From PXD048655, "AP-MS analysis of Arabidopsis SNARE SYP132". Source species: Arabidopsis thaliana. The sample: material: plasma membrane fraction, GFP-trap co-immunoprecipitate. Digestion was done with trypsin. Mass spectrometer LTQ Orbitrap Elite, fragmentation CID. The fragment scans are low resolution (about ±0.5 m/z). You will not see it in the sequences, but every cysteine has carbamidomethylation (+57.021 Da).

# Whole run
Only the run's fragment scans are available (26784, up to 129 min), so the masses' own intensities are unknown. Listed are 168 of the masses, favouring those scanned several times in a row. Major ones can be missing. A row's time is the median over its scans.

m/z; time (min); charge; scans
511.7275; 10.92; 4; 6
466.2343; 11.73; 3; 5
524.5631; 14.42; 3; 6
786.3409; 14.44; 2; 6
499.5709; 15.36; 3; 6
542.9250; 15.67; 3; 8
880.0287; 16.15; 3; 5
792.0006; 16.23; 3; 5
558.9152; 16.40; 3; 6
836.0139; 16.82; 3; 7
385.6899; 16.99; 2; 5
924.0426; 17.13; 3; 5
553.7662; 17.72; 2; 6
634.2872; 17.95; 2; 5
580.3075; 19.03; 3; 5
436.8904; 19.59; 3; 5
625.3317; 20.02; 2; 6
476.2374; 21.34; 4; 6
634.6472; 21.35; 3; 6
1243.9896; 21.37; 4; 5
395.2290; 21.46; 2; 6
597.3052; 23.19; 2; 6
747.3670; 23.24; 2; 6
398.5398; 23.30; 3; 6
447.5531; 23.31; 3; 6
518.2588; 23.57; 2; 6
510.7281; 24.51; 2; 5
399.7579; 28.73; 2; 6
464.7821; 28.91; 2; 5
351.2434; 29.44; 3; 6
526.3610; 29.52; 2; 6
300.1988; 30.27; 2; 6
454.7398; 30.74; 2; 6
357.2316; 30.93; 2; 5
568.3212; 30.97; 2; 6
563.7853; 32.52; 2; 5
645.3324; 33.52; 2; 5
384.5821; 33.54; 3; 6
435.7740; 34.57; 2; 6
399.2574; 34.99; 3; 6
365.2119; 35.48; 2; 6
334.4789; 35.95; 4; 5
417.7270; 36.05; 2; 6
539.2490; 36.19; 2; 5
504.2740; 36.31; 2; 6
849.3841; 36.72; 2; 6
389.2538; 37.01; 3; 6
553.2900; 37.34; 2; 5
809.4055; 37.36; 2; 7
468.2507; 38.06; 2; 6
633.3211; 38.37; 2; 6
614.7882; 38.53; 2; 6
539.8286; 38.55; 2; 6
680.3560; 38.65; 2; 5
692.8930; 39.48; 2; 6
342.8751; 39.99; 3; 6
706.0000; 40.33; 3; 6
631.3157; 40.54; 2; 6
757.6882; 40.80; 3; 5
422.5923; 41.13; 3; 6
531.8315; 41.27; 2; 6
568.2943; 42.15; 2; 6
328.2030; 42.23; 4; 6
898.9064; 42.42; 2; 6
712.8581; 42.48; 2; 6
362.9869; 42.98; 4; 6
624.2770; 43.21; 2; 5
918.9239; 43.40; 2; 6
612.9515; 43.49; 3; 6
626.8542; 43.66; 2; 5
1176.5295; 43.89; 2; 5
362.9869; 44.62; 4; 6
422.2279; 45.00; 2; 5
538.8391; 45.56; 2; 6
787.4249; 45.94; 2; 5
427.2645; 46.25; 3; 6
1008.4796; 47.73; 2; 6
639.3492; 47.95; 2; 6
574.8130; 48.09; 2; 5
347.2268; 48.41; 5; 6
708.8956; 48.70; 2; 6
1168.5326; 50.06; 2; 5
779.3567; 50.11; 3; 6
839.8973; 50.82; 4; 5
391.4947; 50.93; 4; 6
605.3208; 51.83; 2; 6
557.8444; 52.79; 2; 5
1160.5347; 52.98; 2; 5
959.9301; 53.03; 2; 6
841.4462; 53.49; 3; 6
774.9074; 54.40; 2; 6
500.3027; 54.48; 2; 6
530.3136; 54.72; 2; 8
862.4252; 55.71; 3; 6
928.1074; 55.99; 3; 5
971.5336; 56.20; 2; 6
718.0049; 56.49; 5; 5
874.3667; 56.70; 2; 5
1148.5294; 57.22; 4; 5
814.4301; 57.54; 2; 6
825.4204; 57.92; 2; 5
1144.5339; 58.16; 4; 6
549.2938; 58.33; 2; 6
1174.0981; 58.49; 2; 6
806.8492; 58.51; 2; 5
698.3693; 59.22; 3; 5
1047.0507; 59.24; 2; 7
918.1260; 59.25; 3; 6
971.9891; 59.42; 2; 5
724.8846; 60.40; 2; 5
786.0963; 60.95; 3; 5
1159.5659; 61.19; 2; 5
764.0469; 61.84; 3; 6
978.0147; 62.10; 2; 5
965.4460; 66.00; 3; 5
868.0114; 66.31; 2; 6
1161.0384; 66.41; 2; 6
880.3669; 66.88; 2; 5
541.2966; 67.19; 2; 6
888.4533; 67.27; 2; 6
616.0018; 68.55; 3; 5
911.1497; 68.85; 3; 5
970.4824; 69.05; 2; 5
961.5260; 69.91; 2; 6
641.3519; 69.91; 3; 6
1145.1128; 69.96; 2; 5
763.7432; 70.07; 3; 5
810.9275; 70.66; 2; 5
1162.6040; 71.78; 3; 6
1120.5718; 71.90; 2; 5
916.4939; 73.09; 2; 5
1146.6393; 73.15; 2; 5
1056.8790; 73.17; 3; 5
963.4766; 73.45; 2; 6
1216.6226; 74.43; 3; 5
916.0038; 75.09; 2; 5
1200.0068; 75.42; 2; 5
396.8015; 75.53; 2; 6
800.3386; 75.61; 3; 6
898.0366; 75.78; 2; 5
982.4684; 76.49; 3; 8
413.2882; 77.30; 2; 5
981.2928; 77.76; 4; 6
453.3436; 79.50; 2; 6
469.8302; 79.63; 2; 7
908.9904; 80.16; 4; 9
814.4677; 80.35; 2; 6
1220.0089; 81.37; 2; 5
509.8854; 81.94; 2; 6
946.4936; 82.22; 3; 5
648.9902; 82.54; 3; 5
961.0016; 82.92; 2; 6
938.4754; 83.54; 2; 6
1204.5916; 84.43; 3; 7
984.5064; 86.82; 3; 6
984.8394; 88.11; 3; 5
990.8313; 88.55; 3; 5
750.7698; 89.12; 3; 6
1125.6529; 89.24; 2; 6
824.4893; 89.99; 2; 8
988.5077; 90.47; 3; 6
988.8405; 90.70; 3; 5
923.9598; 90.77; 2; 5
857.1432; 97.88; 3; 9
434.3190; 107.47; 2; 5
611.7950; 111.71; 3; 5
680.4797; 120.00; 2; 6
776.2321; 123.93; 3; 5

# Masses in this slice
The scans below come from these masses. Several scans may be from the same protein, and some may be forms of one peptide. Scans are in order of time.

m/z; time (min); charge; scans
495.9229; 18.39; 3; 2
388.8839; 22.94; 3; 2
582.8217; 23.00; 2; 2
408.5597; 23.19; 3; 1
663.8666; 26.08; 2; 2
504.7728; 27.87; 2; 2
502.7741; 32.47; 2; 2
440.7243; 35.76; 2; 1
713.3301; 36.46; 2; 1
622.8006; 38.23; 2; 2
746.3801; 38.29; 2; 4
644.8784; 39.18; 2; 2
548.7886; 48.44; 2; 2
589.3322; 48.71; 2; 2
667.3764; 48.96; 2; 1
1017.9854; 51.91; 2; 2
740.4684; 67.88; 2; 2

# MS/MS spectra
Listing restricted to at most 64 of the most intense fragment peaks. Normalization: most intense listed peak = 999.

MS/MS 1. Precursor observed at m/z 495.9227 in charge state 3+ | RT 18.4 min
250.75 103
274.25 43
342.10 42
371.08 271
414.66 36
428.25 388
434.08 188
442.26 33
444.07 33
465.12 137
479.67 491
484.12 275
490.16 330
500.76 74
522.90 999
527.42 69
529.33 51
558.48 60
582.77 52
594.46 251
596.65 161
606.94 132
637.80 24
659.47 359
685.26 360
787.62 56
ID: (pyro)-QGSDASAVATDKKPK (confidence 0.99)
From: NAD(P)H-quinone oxidoreductase subunit S, chloroplastic (ndhS, Q9T0A4)
Labelled peaks: {"y10++": 522.90, "y9++": 479.67, "y13++": 659.47, "prec-H2O+++": 490.16, "y12-H2O++": 606.94, "y4++": 250.75, "y11++": 558.48, "y7": 787.62, "b6": 529.33, "y8++": 444.07, "b5": 442.26}

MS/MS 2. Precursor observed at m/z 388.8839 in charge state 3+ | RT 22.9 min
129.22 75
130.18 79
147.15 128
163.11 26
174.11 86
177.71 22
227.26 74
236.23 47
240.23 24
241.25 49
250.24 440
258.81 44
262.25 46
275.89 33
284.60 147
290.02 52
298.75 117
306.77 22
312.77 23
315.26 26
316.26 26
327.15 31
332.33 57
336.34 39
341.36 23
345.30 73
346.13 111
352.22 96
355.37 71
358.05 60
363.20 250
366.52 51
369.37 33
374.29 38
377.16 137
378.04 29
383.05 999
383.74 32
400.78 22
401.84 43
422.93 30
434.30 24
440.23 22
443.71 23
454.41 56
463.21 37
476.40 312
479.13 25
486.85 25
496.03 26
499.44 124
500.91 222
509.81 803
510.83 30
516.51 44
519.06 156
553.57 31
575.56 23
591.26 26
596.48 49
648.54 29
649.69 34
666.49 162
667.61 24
ID: RKVDW(kyn)LTDK (confidence 0.90)
From: Eukaryotic initiation factor 4A-1 (EIF4A1, P41376) (or a close relative)
Labelled peaks: {"prec-H2O+++": 383.05, "b8++": 509.81, "b4++": 250.24, "y4": 476.40, "y3": 363.20, "b8-H2O++": 500.91, "y5": 666.49, "y1": 147.15, "b4": 499.44, "y2": 262.25, "y5 13C": 667.61}

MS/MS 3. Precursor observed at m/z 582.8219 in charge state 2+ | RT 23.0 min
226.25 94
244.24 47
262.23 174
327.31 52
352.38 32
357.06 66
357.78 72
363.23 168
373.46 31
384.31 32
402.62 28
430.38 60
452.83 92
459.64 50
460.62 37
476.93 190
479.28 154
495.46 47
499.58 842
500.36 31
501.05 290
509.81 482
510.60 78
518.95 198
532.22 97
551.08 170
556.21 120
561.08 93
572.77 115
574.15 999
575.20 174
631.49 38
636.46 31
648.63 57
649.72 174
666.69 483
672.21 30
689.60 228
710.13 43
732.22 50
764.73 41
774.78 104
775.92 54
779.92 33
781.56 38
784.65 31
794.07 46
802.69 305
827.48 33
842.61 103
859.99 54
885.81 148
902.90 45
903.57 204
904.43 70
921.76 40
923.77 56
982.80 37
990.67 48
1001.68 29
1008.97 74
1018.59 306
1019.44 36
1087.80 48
Same neutral mass as scan 2, at another charge and at about the same time. Shared peaks include scan 2's b4, b8++, y2, y3 and y5.
ID: RKVDW(kyn)LTDK (confidence 0.90)
From: Eukaryotic initiation factor 4A-1 (EIF4A1, P41376) (or a close relative)
Labelled peaks: {"prec-H2O++": 574.15, "b4": 499.58, "y5": 666.69, "b8++": 509.81, "b8": 1018.59, "b6": 802.69, "b5": 689.60, "b7": 903.57, "y2": 262.23, "y3": 363.23, "b7-H2O": 885.81, "b7 13C": 904.43, "y2-H2O": 244.24, "y6": 781.56, "b8 13C": 1019.44, "b3": 384.31, "b6-H2O": 784.65, "b8-NH3": 1001.68}

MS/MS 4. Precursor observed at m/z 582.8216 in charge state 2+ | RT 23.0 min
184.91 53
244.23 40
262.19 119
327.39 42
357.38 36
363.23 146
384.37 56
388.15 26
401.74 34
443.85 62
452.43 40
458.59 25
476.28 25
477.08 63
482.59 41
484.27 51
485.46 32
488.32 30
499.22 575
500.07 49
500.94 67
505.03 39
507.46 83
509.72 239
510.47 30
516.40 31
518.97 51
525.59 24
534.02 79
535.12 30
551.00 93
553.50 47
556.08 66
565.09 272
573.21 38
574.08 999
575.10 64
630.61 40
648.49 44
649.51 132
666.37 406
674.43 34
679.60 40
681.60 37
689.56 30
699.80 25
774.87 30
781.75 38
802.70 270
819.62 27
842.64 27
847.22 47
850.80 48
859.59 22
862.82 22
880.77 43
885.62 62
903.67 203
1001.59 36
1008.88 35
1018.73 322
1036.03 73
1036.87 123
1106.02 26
The same precursor as scan 3 and at about the same time. Recurring here: scan 3's b5, b6, b7, b8, b8++, y2, y3 and y5.
ID: RKVDW(kyn)LTDK (confidence 0.90)
From: Eukaryotic initiation factor 4A-1 (EIF4A1, P41376) (or a close relative)
Labelled peaks: {"prec-H2O++": 574.08, "b4": 499.22, "y5": 666.37, "b8": 1018.73, "b6": 802.70, "b8++": 509.72, "b7": 903.67, "y3": 363.23, "y5-NH3": 649.51, "y2": 262.19, "b7-H2O": 885.62, "b3": 384.37, "b4 13C": 500.07, "y5-H2O": 648.49, "y2-H2O": 244.23, "b8-NH3": 1001.59, "b5": 689.56, "y4": 476.28}

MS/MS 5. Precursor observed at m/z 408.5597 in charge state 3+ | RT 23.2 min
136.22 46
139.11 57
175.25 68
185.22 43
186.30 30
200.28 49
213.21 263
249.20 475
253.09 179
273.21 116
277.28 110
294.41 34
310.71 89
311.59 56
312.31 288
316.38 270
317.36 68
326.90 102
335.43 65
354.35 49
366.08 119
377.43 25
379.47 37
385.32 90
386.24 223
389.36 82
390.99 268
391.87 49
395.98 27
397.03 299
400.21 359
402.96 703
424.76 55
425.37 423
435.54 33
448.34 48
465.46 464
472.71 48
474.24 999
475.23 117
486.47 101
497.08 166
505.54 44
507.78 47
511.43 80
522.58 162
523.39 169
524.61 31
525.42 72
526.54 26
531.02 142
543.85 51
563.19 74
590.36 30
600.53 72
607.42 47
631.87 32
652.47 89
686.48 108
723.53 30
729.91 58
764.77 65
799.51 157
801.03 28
ID: YIHSANIIHR (confidence 0.95)
From: Mitogen-activated protein kinase 3 (MPK3, Q39023) (or a close relative)
Labelled peaks: {"y8++": 474.24, "prec-H2O+++": 402.96, "a2": 249.20, "y8-H2O++": 465.46, "y3": 425.37, "b7++": 400.21, "y7-H2O++": 397.03, "y2": 312.31, "y3++": 213.21, "a3": 386.24, "b7": 799.51, "y9++": 531.02, "b2": 277.28, "b6": 686.48, "y5++": 326.90, "y5": 652.47, "b9++": 525.42, "y1": 175.25, "y6": 723.53}

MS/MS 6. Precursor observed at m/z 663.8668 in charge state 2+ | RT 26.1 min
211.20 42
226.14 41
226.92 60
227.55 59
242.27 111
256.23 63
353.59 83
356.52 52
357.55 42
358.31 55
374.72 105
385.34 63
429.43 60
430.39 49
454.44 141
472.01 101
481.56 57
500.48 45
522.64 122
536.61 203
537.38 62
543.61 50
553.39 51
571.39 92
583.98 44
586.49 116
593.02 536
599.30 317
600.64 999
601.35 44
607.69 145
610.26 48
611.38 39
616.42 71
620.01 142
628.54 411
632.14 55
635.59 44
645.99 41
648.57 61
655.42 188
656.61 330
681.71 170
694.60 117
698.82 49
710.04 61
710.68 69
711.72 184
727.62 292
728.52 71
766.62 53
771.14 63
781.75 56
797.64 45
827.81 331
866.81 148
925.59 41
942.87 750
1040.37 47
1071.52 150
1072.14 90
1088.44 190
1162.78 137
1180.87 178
ID: AAIEDVQPEKVK (confidence 0.99)
From: Organellar oligopeptidase A, chloroplastic/mitochondrial (OOP, Q94AM1)
Labelled peaks: {"y5": 600.64, "y8": 942.87, "y10++": 593.02, "y11++": 628.54, "y7": 827.81, "b6": 599.30, "b7": 727.62, "y9++": 536.61, "y6-NH3": 711.72, "b11": 1180.87, "b11-H2O": 1162.78, "y3": 374.72, "y8++": 472.01, "b3": 256.23, "b4": 385.34, "b5": 500.48}

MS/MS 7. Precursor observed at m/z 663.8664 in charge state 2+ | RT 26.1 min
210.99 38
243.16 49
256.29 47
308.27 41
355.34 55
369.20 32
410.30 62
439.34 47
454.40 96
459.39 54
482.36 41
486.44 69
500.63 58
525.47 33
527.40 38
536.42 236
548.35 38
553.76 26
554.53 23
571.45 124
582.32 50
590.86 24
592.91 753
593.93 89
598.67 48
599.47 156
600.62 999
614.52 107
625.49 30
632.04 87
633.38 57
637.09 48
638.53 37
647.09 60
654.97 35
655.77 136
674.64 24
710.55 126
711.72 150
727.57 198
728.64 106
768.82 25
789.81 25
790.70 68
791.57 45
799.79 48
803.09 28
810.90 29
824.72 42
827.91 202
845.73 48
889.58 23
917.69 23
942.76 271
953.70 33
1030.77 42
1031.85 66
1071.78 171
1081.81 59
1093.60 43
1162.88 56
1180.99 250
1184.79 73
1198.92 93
The same precursor as scan 6 and at about the same time. The peaks in common include scan 6's b3, b6, b7, b11, y5, y8, y9++ and y10++.
ID: AAIEDVQPEKVK (confidence 0.99)
From: Organellar oligopeptidase A, chloroplastic/mitochondrial (OOP, Q94AM1)
Labelled peaks: {"y5": 600.62, "y10++": 592.91, "y8": 942.76, "b11": 1180.99, "y9++": 536.42, "b7": 727.57, "y9": 1071.78, "b6": 599.47, "b7-NH3": 710.55, "a6": 571.45, "y6": 728.64, "y10": 1184.79, "y4-NH3": 486.44, "b10": 1081.81, "b11-H2O": 1162.88, "b3": 256.29, "b8": 824.72, "b5-H2O": 482.36, "b9": 953.70}

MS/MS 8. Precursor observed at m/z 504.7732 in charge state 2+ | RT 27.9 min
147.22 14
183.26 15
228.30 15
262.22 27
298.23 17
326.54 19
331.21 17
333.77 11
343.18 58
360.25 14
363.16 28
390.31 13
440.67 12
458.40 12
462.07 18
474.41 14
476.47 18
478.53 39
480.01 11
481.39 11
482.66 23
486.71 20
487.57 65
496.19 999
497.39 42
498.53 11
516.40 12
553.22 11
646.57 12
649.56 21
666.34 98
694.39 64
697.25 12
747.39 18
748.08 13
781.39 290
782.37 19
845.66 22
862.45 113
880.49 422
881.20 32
Compared with scan 4, the neutral mass is about 156.10 Da lighter. The peaks in common include that scan's y2, y3 and y5. Shifted by that mass: scan 4's b4 to 343.18 (b3 here), b8 to 862.45 (b7 here).
ID: KVDW(kyn)LTDK (confidence 0.90)
From: Eukaryotic initiation factor 4A-1 (EIF4A1, P41376) (or a close relative)
Labelled peaks: {"prec-H2O++": 496.19, "y7": 880.49, "y6": 781.39, "b7": 862.45, "y5": 666.34, "b3": 343.18, "y3": 363.16, "y2": 262.22, "y6 13C": 782.37}

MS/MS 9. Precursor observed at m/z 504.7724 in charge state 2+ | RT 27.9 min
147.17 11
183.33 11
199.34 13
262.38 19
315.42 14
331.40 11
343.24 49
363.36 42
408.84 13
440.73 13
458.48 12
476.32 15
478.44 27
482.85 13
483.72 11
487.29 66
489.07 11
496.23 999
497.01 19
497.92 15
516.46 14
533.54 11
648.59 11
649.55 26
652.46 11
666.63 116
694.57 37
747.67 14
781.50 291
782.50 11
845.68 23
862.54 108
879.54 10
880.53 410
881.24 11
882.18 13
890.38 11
The same precursor as scan 8 and at about the same time. Shared peaks include that scan's b3, b7, y3, y5, y6 and y7.
ID: KVDW(kyn)LTDK (confidence 0.90)
From: Eukaryotic initiation factor 4A-1 (EIF4A1, P41376) (or a close relative)
Labelled peaks: {"prec-H2O++": 496.23, "y7": 880.53, "y6": 781.50, "y5": 666.63, "b7": 862.54, "b3": 343.24, "y3": 363.36, "y5-NH3": 649.55, "b7-NH3": 845.68, "y6 13C": 782.50}

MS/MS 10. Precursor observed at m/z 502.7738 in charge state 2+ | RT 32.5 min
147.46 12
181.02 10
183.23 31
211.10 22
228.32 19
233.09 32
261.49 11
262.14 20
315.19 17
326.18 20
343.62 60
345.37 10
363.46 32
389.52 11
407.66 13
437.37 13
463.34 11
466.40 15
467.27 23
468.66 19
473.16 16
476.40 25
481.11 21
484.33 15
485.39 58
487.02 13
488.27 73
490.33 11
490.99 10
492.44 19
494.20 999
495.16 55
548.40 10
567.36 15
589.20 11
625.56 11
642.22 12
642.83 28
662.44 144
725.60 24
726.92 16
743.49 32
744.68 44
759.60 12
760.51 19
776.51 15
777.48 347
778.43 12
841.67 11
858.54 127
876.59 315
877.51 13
Against scan 9, the neutral mass is about 4.00 Da lighter. Shifted by that mass: scan 9's b7 to 858.54, y5 to 662.44, y6 to 777.48, y7 to 876.59.
ID: KVDWLTDK (confidence 0.99)
From: Eukaryotic initiation factor 4A-1 (EIF4A1, P41376) (or a close relative)
Labelled peaks: {"prec-H2O++": 494.20, "y6": 777.48, "y7": 876.59, "y5": 662.44, "b7": 858.54, "b6": 743.49, "y4": 476.40, "b6-H2O": 725.60, "y2": 262.14, "y7 13C": 877.51, "y6 13C": 778.43}

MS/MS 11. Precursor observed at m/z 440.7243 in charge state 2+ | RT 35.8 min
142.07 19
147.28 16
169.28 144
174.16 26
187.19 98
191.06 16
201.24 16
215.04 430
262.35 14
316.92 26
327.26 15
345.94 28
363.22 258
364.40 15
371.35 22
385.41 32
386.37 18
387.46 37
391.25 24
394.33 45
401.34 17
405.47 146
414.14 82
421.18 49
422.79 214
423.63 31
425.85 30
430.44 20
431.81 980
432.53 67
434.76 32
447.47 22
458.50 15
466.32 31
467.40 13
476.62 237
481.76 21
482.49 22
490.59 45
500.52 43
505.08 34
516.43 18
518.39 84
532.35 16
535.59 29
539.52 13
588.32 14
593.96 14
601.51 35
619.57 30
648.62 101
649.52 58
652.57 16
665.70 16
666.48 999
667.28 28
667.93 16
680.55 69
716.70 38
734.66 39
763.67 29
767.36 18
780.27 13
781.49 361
Relative to scan 9, this peptide measures about 128.10 Da lighter. Recurring here: scan 9's y3, y5 and y6. Shifted by that mass: scan 9's b3 to 215.04 (b2 here).
ID: VDW(kyn)LTDK (confidence 0.90)
From: Eukaryotic initiation factor 4A-1 (EIF4A1, P41376) (or a close relative)
Labelled peaks: {"y5": 666.48, "prec-H2O++": 431.81, "b2": 215.04, "y6": 781.49, "y3": 363.22, "y4": 476.62, "b3": 405.47, "a2": 187.19, "b4": 518.39, "b4-H2O": 500.52, "b5-H2O": 601.51, "b5": 619.57, "y5 13C": 667.28, "y3 13C": 364.40}

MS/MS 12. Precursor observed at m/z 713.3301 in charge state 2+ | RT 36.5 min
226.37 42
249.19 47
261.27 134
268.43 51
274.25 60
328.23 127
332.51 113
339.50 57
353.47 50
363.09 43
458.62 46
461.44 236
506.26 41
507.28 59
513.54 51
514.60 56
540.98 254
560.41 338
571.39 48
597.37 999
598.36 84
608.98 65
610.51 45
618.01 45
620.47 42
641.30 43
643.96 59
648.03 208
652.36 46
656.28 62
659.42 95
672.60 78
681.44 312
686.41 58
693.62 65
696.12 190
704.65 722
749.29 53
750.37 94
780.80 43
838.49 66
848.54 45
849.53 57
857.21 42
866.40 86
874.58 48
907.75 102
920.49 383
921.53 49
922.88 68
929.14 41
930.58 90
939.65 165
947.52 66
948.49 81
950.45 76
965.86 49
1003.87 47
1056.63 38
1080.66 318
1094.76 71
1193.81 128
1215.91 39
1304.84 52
ID: MTLCNM(ox)VVEAGGK (confidence 0.99)
From: 3-isopropylmalate dehydratase large subunit, chloroplastic (IIL1, Q94AR8)
Labelled peaks: {"y11++": 597.37, "prec-H2O++": 704.65, "y9": 920.49, "y6": 560.41, "y10": 1080.66, "y10++": 540.98, "y5": 461.44, "y12++": 648.03, "y3": 261.27, "y11": 1193.81, "b3-H2O": 328.23, "y4": 332.51, "y7": 659.42, "b6-NH3": 750.37, "b7": 866.40, "b8-NH3": 948.49, "b9": 1094.76, "a7": 838.49, "b8-H2O": 947.52, "b7-NH3": 849.53, "b6-H2O": 749.29, "y9 13C": 921.53, "b7-H2O": 848.54, "b5": 620.47, "b4": 506.26}

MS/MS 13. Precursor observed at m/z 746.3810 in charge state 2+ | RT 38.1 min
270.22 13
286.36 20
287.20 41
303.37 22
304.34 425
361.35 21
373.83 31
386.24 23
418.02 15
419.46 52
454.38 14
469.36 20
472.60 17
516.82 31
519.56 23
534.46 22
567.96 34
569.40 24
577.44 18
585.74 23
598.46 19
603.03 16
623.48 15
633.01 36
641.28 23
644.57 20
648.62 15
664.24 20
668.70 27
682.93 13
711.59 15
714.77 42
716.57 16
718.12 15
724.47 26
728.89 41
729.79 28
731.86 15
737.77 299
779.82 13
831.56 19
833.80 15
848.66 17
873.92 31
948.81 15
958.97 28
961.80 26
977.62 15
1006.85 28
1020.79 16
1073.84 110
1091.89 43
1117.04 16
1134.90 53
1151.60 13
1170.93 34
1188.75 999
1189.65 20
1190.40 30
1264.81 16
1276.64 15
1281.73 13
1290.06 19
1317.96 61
ID: GVAINFVTRDDER (confidence 0.99)
From: Eukaryotic initiation factor 4A-1 (EIF4A1, P41376)
Labelled peaks: {"b11": 1188.75, "y2": 304.34, "prec-H2O++": 737.77, "b10": 1073.84, "y3": 419.46, "y10++": 633.01, "b11-H2O": 1170.93, "b9": 958.97, "y11++": 668.70, "y8++": 519.56, "y4": 534.46, "y2-H2O": 286.36, "b11 13C": 1189.65}

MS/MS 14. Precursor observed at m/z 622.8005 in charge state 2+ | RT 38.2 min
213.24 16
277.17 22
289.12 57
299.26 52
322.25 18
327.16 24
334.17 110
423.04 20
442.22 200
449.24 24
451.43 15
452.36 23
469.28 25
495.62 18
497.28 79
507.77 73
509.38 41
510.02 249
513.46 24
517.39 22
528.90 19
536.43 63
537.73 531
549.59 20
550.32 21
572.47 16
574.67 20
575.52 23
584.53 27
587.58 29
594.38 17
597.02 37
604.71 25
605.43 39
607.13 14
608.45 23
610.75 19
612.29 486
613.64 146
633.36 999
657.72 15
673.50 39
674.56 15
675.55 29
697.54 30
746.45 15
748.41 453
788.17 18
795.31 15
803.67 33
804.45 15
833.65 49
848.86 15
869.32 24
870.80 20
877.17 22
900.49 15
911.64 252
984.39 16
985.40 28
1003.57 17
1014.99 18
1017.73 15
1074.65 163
ID: AVYYDPPYTR (confidence 0.99)
From: EG45-like domain containing protein 2 (EGC2, Q9ZV52)
Labelled peaks: {"y5": 633.36, "y8++": 537.73, "b5": 612.29, "y6": 748.41, "y7": 911.64, "y8": 1074.65, "prec-H2O++": 613.64, "b3": 334.17, "b4": 497.28, "y4": 536.43, "a4": 469.28}

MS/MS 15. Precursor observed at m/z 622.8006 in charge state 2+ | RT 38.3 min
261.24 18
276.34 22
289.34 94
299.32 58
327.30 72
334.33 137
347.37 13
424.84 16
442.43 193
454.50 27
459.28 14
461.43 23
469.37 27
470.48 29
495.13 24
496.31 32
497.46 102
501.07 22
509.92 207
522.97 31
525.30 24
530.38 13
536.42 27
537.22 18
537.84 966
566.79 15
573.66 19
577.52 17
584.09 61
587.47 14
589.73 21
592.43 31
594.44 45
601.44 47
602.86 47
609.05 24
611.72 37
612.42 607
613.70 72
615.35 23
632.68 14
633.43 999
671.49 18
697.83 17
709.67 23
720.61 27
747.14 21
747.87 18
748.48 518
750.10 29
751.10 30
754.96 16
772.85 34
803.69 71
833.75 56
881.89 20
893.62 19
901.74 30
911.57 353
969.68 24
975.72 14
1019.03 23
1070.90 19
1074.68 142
The same precursor as scan 14 and at about the same time. The peaks in common include that scan's b4, b5, y4, y5, y6, y7, y8 and y8++.
ID: AVYYDPPYTR (confidence 0.99)
From: EG45-like domain containing protein 2 (EGC2, Q9ZV52)
Labelled peaks: {"y5": 633.43, "y8++": 537.84, "b5": 612.42, "y6": 748.48, "y7": 911.57, "y8": 1074.68, "b3": 334.33, "b4": 497.46, "b5-H2O": 594.44, "a4": 469.37, "y4": 536.42, "b8": 969.68, "y2": 276.34}

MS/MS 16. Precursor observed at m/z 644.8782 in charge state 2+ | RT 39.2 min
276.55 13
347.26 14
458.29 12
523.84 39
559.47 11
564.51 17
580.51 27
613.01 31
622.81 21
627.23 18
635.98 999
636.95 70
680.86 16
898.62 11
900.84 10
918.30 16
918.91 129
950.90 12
ID: ELKPYVVLAEK (confidence 0.99)
From: D-3-phosphoglycerate dehydrogenase 1, chloroplastic (PGDH1, O49485) (or a close relative)
Labelled peaks: {"prec-H2O++": 635.98, "y8": 918.91, "y9++": 523.84, "y10++": 580.51, "y3": 347.26}

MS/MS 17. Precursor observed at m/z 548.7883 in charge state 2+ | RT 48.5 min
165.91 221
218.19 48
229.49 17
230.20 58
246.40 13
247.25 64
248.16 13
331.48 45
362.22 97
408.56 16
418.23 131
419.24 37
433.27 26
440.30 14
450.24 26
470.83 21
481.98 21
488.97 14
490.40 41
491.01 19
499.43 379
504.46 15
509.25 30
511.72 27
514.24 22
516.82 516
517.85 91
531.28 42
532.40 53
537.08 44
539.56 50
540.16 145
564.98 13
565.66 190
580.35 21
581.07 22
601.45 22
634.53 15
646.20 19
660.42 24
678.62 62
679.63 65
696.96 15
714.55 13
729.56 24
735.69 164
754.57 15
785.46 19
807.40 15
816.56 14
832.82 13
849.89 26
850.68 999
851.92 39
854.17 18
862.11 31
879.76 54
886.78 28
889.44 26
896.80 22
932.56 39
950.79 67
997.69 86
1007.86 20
ID: VM(ox)DGLFSLAK (confidence 0.99)
From: Organellar oligopeptidase A, chloroplastic/mitochondrial (OOP, Q94AM1)
Labelled peaks: {"y8": 850.68, "y9++": 499.43, "y5": 565.66, "y7": 735.69, "prec-H2O++": 540.16, "y4": 418.23, "b3": 362.22, "y9": 997.69, "b9": 950.79, "b6": 679.63, "b2": 247.25, "y6": 678.62, "b8": 879.76, "b5": 532.40, "y2": 218.19, "y3": 331.48, "b9-H2O": 932.56}

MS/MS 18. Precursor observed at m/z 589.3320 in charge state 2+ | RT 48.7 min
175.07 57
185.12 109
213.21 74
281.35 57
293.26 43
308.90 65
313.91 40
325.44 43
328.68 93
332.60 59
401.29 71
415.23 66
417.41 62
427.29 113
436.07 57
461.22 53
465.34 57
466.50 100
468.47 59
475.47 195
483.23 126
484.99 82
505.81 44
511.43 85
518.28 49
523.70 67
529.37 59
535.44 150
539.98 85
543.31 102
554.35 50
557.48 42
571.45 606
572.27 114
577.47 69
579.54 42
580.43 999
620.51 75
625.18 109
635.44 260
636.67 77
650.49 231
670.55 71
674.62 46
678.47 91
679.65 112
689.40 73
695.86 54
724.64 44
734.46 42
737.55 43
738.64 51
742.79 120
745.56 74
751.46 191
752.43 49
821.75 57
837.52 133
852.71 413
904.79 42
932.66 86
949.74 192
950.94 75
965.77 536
ID: VLITTDVW(kyn)AR (confidence 0.90)
From: Eukaryotic initiation factor 4A-III homolog (EIF4A3, Q94A52)
Labelled peaks: {"prec-H2O++": 580.43, "y8": 965.77, "y7": 852.71, "y5": 650.49, "y6": 751.46, "y4": 535.44, "b7": 742.79, "b4": 427.29, "a2": 185.12, "b8": 932.66, "y9++": 539.98, "b2": 213.21, "y1": 175.07, "y6 13C": 752.43, "b7-H2O": 724.64, "y6-NH3": 734.46}

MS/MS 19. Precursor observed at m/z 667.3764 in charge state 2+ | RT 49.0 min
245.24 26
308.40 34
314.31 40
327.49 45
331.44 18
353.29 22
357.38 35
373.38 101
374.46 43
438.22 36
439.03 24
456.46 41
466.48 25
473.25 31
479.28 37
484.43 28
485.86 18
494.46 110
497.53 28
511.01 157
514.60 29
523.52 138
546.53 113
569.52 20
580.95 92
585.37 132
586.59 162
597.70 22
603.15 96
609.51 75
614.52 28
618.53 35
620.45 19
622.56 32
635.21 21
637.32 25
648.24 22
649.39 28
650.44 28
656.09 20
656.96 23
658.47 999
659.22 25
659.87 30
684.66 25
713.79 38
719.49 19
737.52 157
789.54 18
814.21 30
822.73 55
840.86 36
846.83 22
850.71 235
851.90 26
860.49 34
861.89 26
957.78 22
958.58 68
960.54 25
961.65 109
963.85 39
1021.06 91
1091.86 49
ID: ELAGILKDYVGR (confidence 0.99)
From: Tryptophan synthase beta chain 1, chloroplastic (TSB1, P14671)
Labelled peaks: {"prec-H2O++": 658.47, "y7": 850.71, "y9++": 511.01, "y6": 737.52, "y10++": 546.53, "y4": 494.46, "y11++": 603.15, "y5": 609.51, "b8-H2O": 822.73, "y10": 1091.86, "a5": 456.46, "y8": 963.85, "b5": 484.43, "y7 13C": 851.90, "b5-H2O": 466.48, "b4-H2O": 353.29, "b6": 597.70, "a6": 569.52, "y6-H2O": 719.49, "y3": 331.44}

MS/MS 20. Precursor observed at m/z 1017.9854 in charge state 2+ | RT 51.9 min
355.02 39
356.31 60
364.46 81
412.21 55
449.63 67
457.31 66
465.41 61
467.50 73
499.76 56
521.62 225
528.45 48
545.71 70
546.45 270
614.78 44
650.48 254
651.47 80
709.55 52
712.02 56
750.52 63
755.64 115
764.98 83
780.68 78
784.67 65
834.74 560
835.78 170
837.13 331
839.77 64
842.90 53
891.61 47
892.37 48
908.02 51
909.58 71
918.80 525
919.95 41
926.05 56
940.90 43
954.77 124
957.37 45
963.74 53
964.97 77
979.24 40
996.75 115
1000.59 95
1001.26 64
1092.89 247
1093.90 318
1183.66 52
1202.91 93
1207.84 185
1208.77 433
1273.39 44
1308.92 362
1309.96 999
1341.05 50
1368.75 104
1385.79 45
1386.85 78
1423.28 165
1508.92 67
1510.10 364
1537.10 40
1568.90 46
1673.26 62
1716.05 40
ID: AEYYSITDEEALEAFKR (confidence 0.99)
From: Tryptophan synthase beta chain 1, chloroplastic (TSB1, P14671)
Labelled peaks: {"y7": 834.74, "y11": 1308.92, "y5": 650.48, "y9": 1092.89, "y4": 521.62, "y10": 1207.84, "y7 13C": 835.78, "b3": 364.46, "y5 13C": 651.47, "y13": 1508.92, "y8": 963.74, "b10-H2O": 1183.66, "b6-H2O": 709.55, "b12": 1385.79}

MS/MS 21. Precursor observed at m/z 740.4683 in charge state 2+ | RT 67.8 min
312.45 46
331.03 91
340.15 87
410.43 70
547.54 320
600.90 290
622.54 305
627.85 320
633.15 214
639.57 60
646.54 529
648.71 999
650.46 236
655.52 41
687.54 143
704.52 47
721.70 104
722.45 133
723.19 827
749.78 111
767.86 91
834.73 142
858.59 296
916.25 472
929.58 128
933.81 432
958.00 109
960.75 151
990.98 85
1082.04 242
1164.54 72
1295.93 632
ID: IAPIQVVIVPIW(kyn)K (confidence 0.85); alternatively anything else (confidence 0.15)
From: Proline--tRNA ligase, chloroplastic/mitochondrial (OVA6, Q9FYR6)
Labelled peaks: {"y11++": 648.71, "y11": 1295.93, "y5": 646.54, "b9": 933.81, "y4": 547.54, "b6": 622.54, "y7": 858.59, "b8": 834.73, "b7": 721.70, "b7-NH3": 704.52}

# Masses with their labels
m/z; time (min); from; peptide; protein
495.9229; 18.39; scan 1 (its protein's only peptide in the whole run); (pyro)-QGSDASAVATDKKPK; ndhS (rests on one peptide)
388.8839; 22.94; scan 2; RKVDW(kyn)LTDK; EIF4A1 (or a close relative)
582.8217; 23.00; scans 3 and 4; RKVDW(kyn)LTDK; EIF4A1 (or a close relative)
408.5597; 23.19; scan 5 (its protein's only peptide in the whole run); YIHSANIIHR; MPK3 (or a close relative) (rests on one peptide)
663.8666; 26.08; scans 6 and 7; AAIEDVQPEKVK; OOP
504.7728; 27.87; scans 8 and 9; KVDW(kyn)LTDK; EIF4A1 (or a close relative)
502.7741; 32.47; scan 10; KVDWLTDK; EIF4A1 (or a close relative)
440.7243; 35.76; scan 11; VDW(kyn)LTDK; EIF4A1 (or a close relative)
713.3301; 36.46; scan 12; MTLCNM(ox)VVEAGGK; IIL1
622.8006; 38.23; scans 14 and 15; AVYYDPPYTR; EGC2
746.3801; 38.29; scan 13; GVAINFVTRDDER; EIF4A1
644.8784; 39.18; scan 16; ELKPYVVLAEK; PGDH1 (or a close relative)
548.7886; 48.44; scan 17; VM(ox)DGLFSLAK; OOP
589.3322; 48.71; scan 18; VLITTDVW(kyn)AR; EIF4A3
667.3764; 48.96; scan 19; ELAGILKDYVGR; TSB1
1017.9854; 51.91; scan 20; AEYYSITDEEALEAFKR; TSB1
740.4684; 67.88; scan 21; IAPIQVVIVPIW(kyn)K; OVA6

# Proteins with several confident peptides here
- Scans 2, 3, 4, 8, 9, 10, 11 and 13: 4 peptides of Eukaryotic initiation factor 4A-1 (EIF4A1, P41376). These scans cover residues 289-297 and 376-388 of its 412 residues. 3 of the peptides could also come from a close relative.
- Scans 6, 7 and 17: 2 peptides of Organellar oligopeptidase A, chloroplastic/mitochondrial (OOP, Q94AM1). These scans cover residues 178-189 and 459-468 of its 791 residues.
- Scans 19 and 20: 2 peptides of Tryptophan synthase beta chain 1, chloroplastic (TSB1, P14671). These scans cover residues 116-127 and 400-416 of its 470 residues.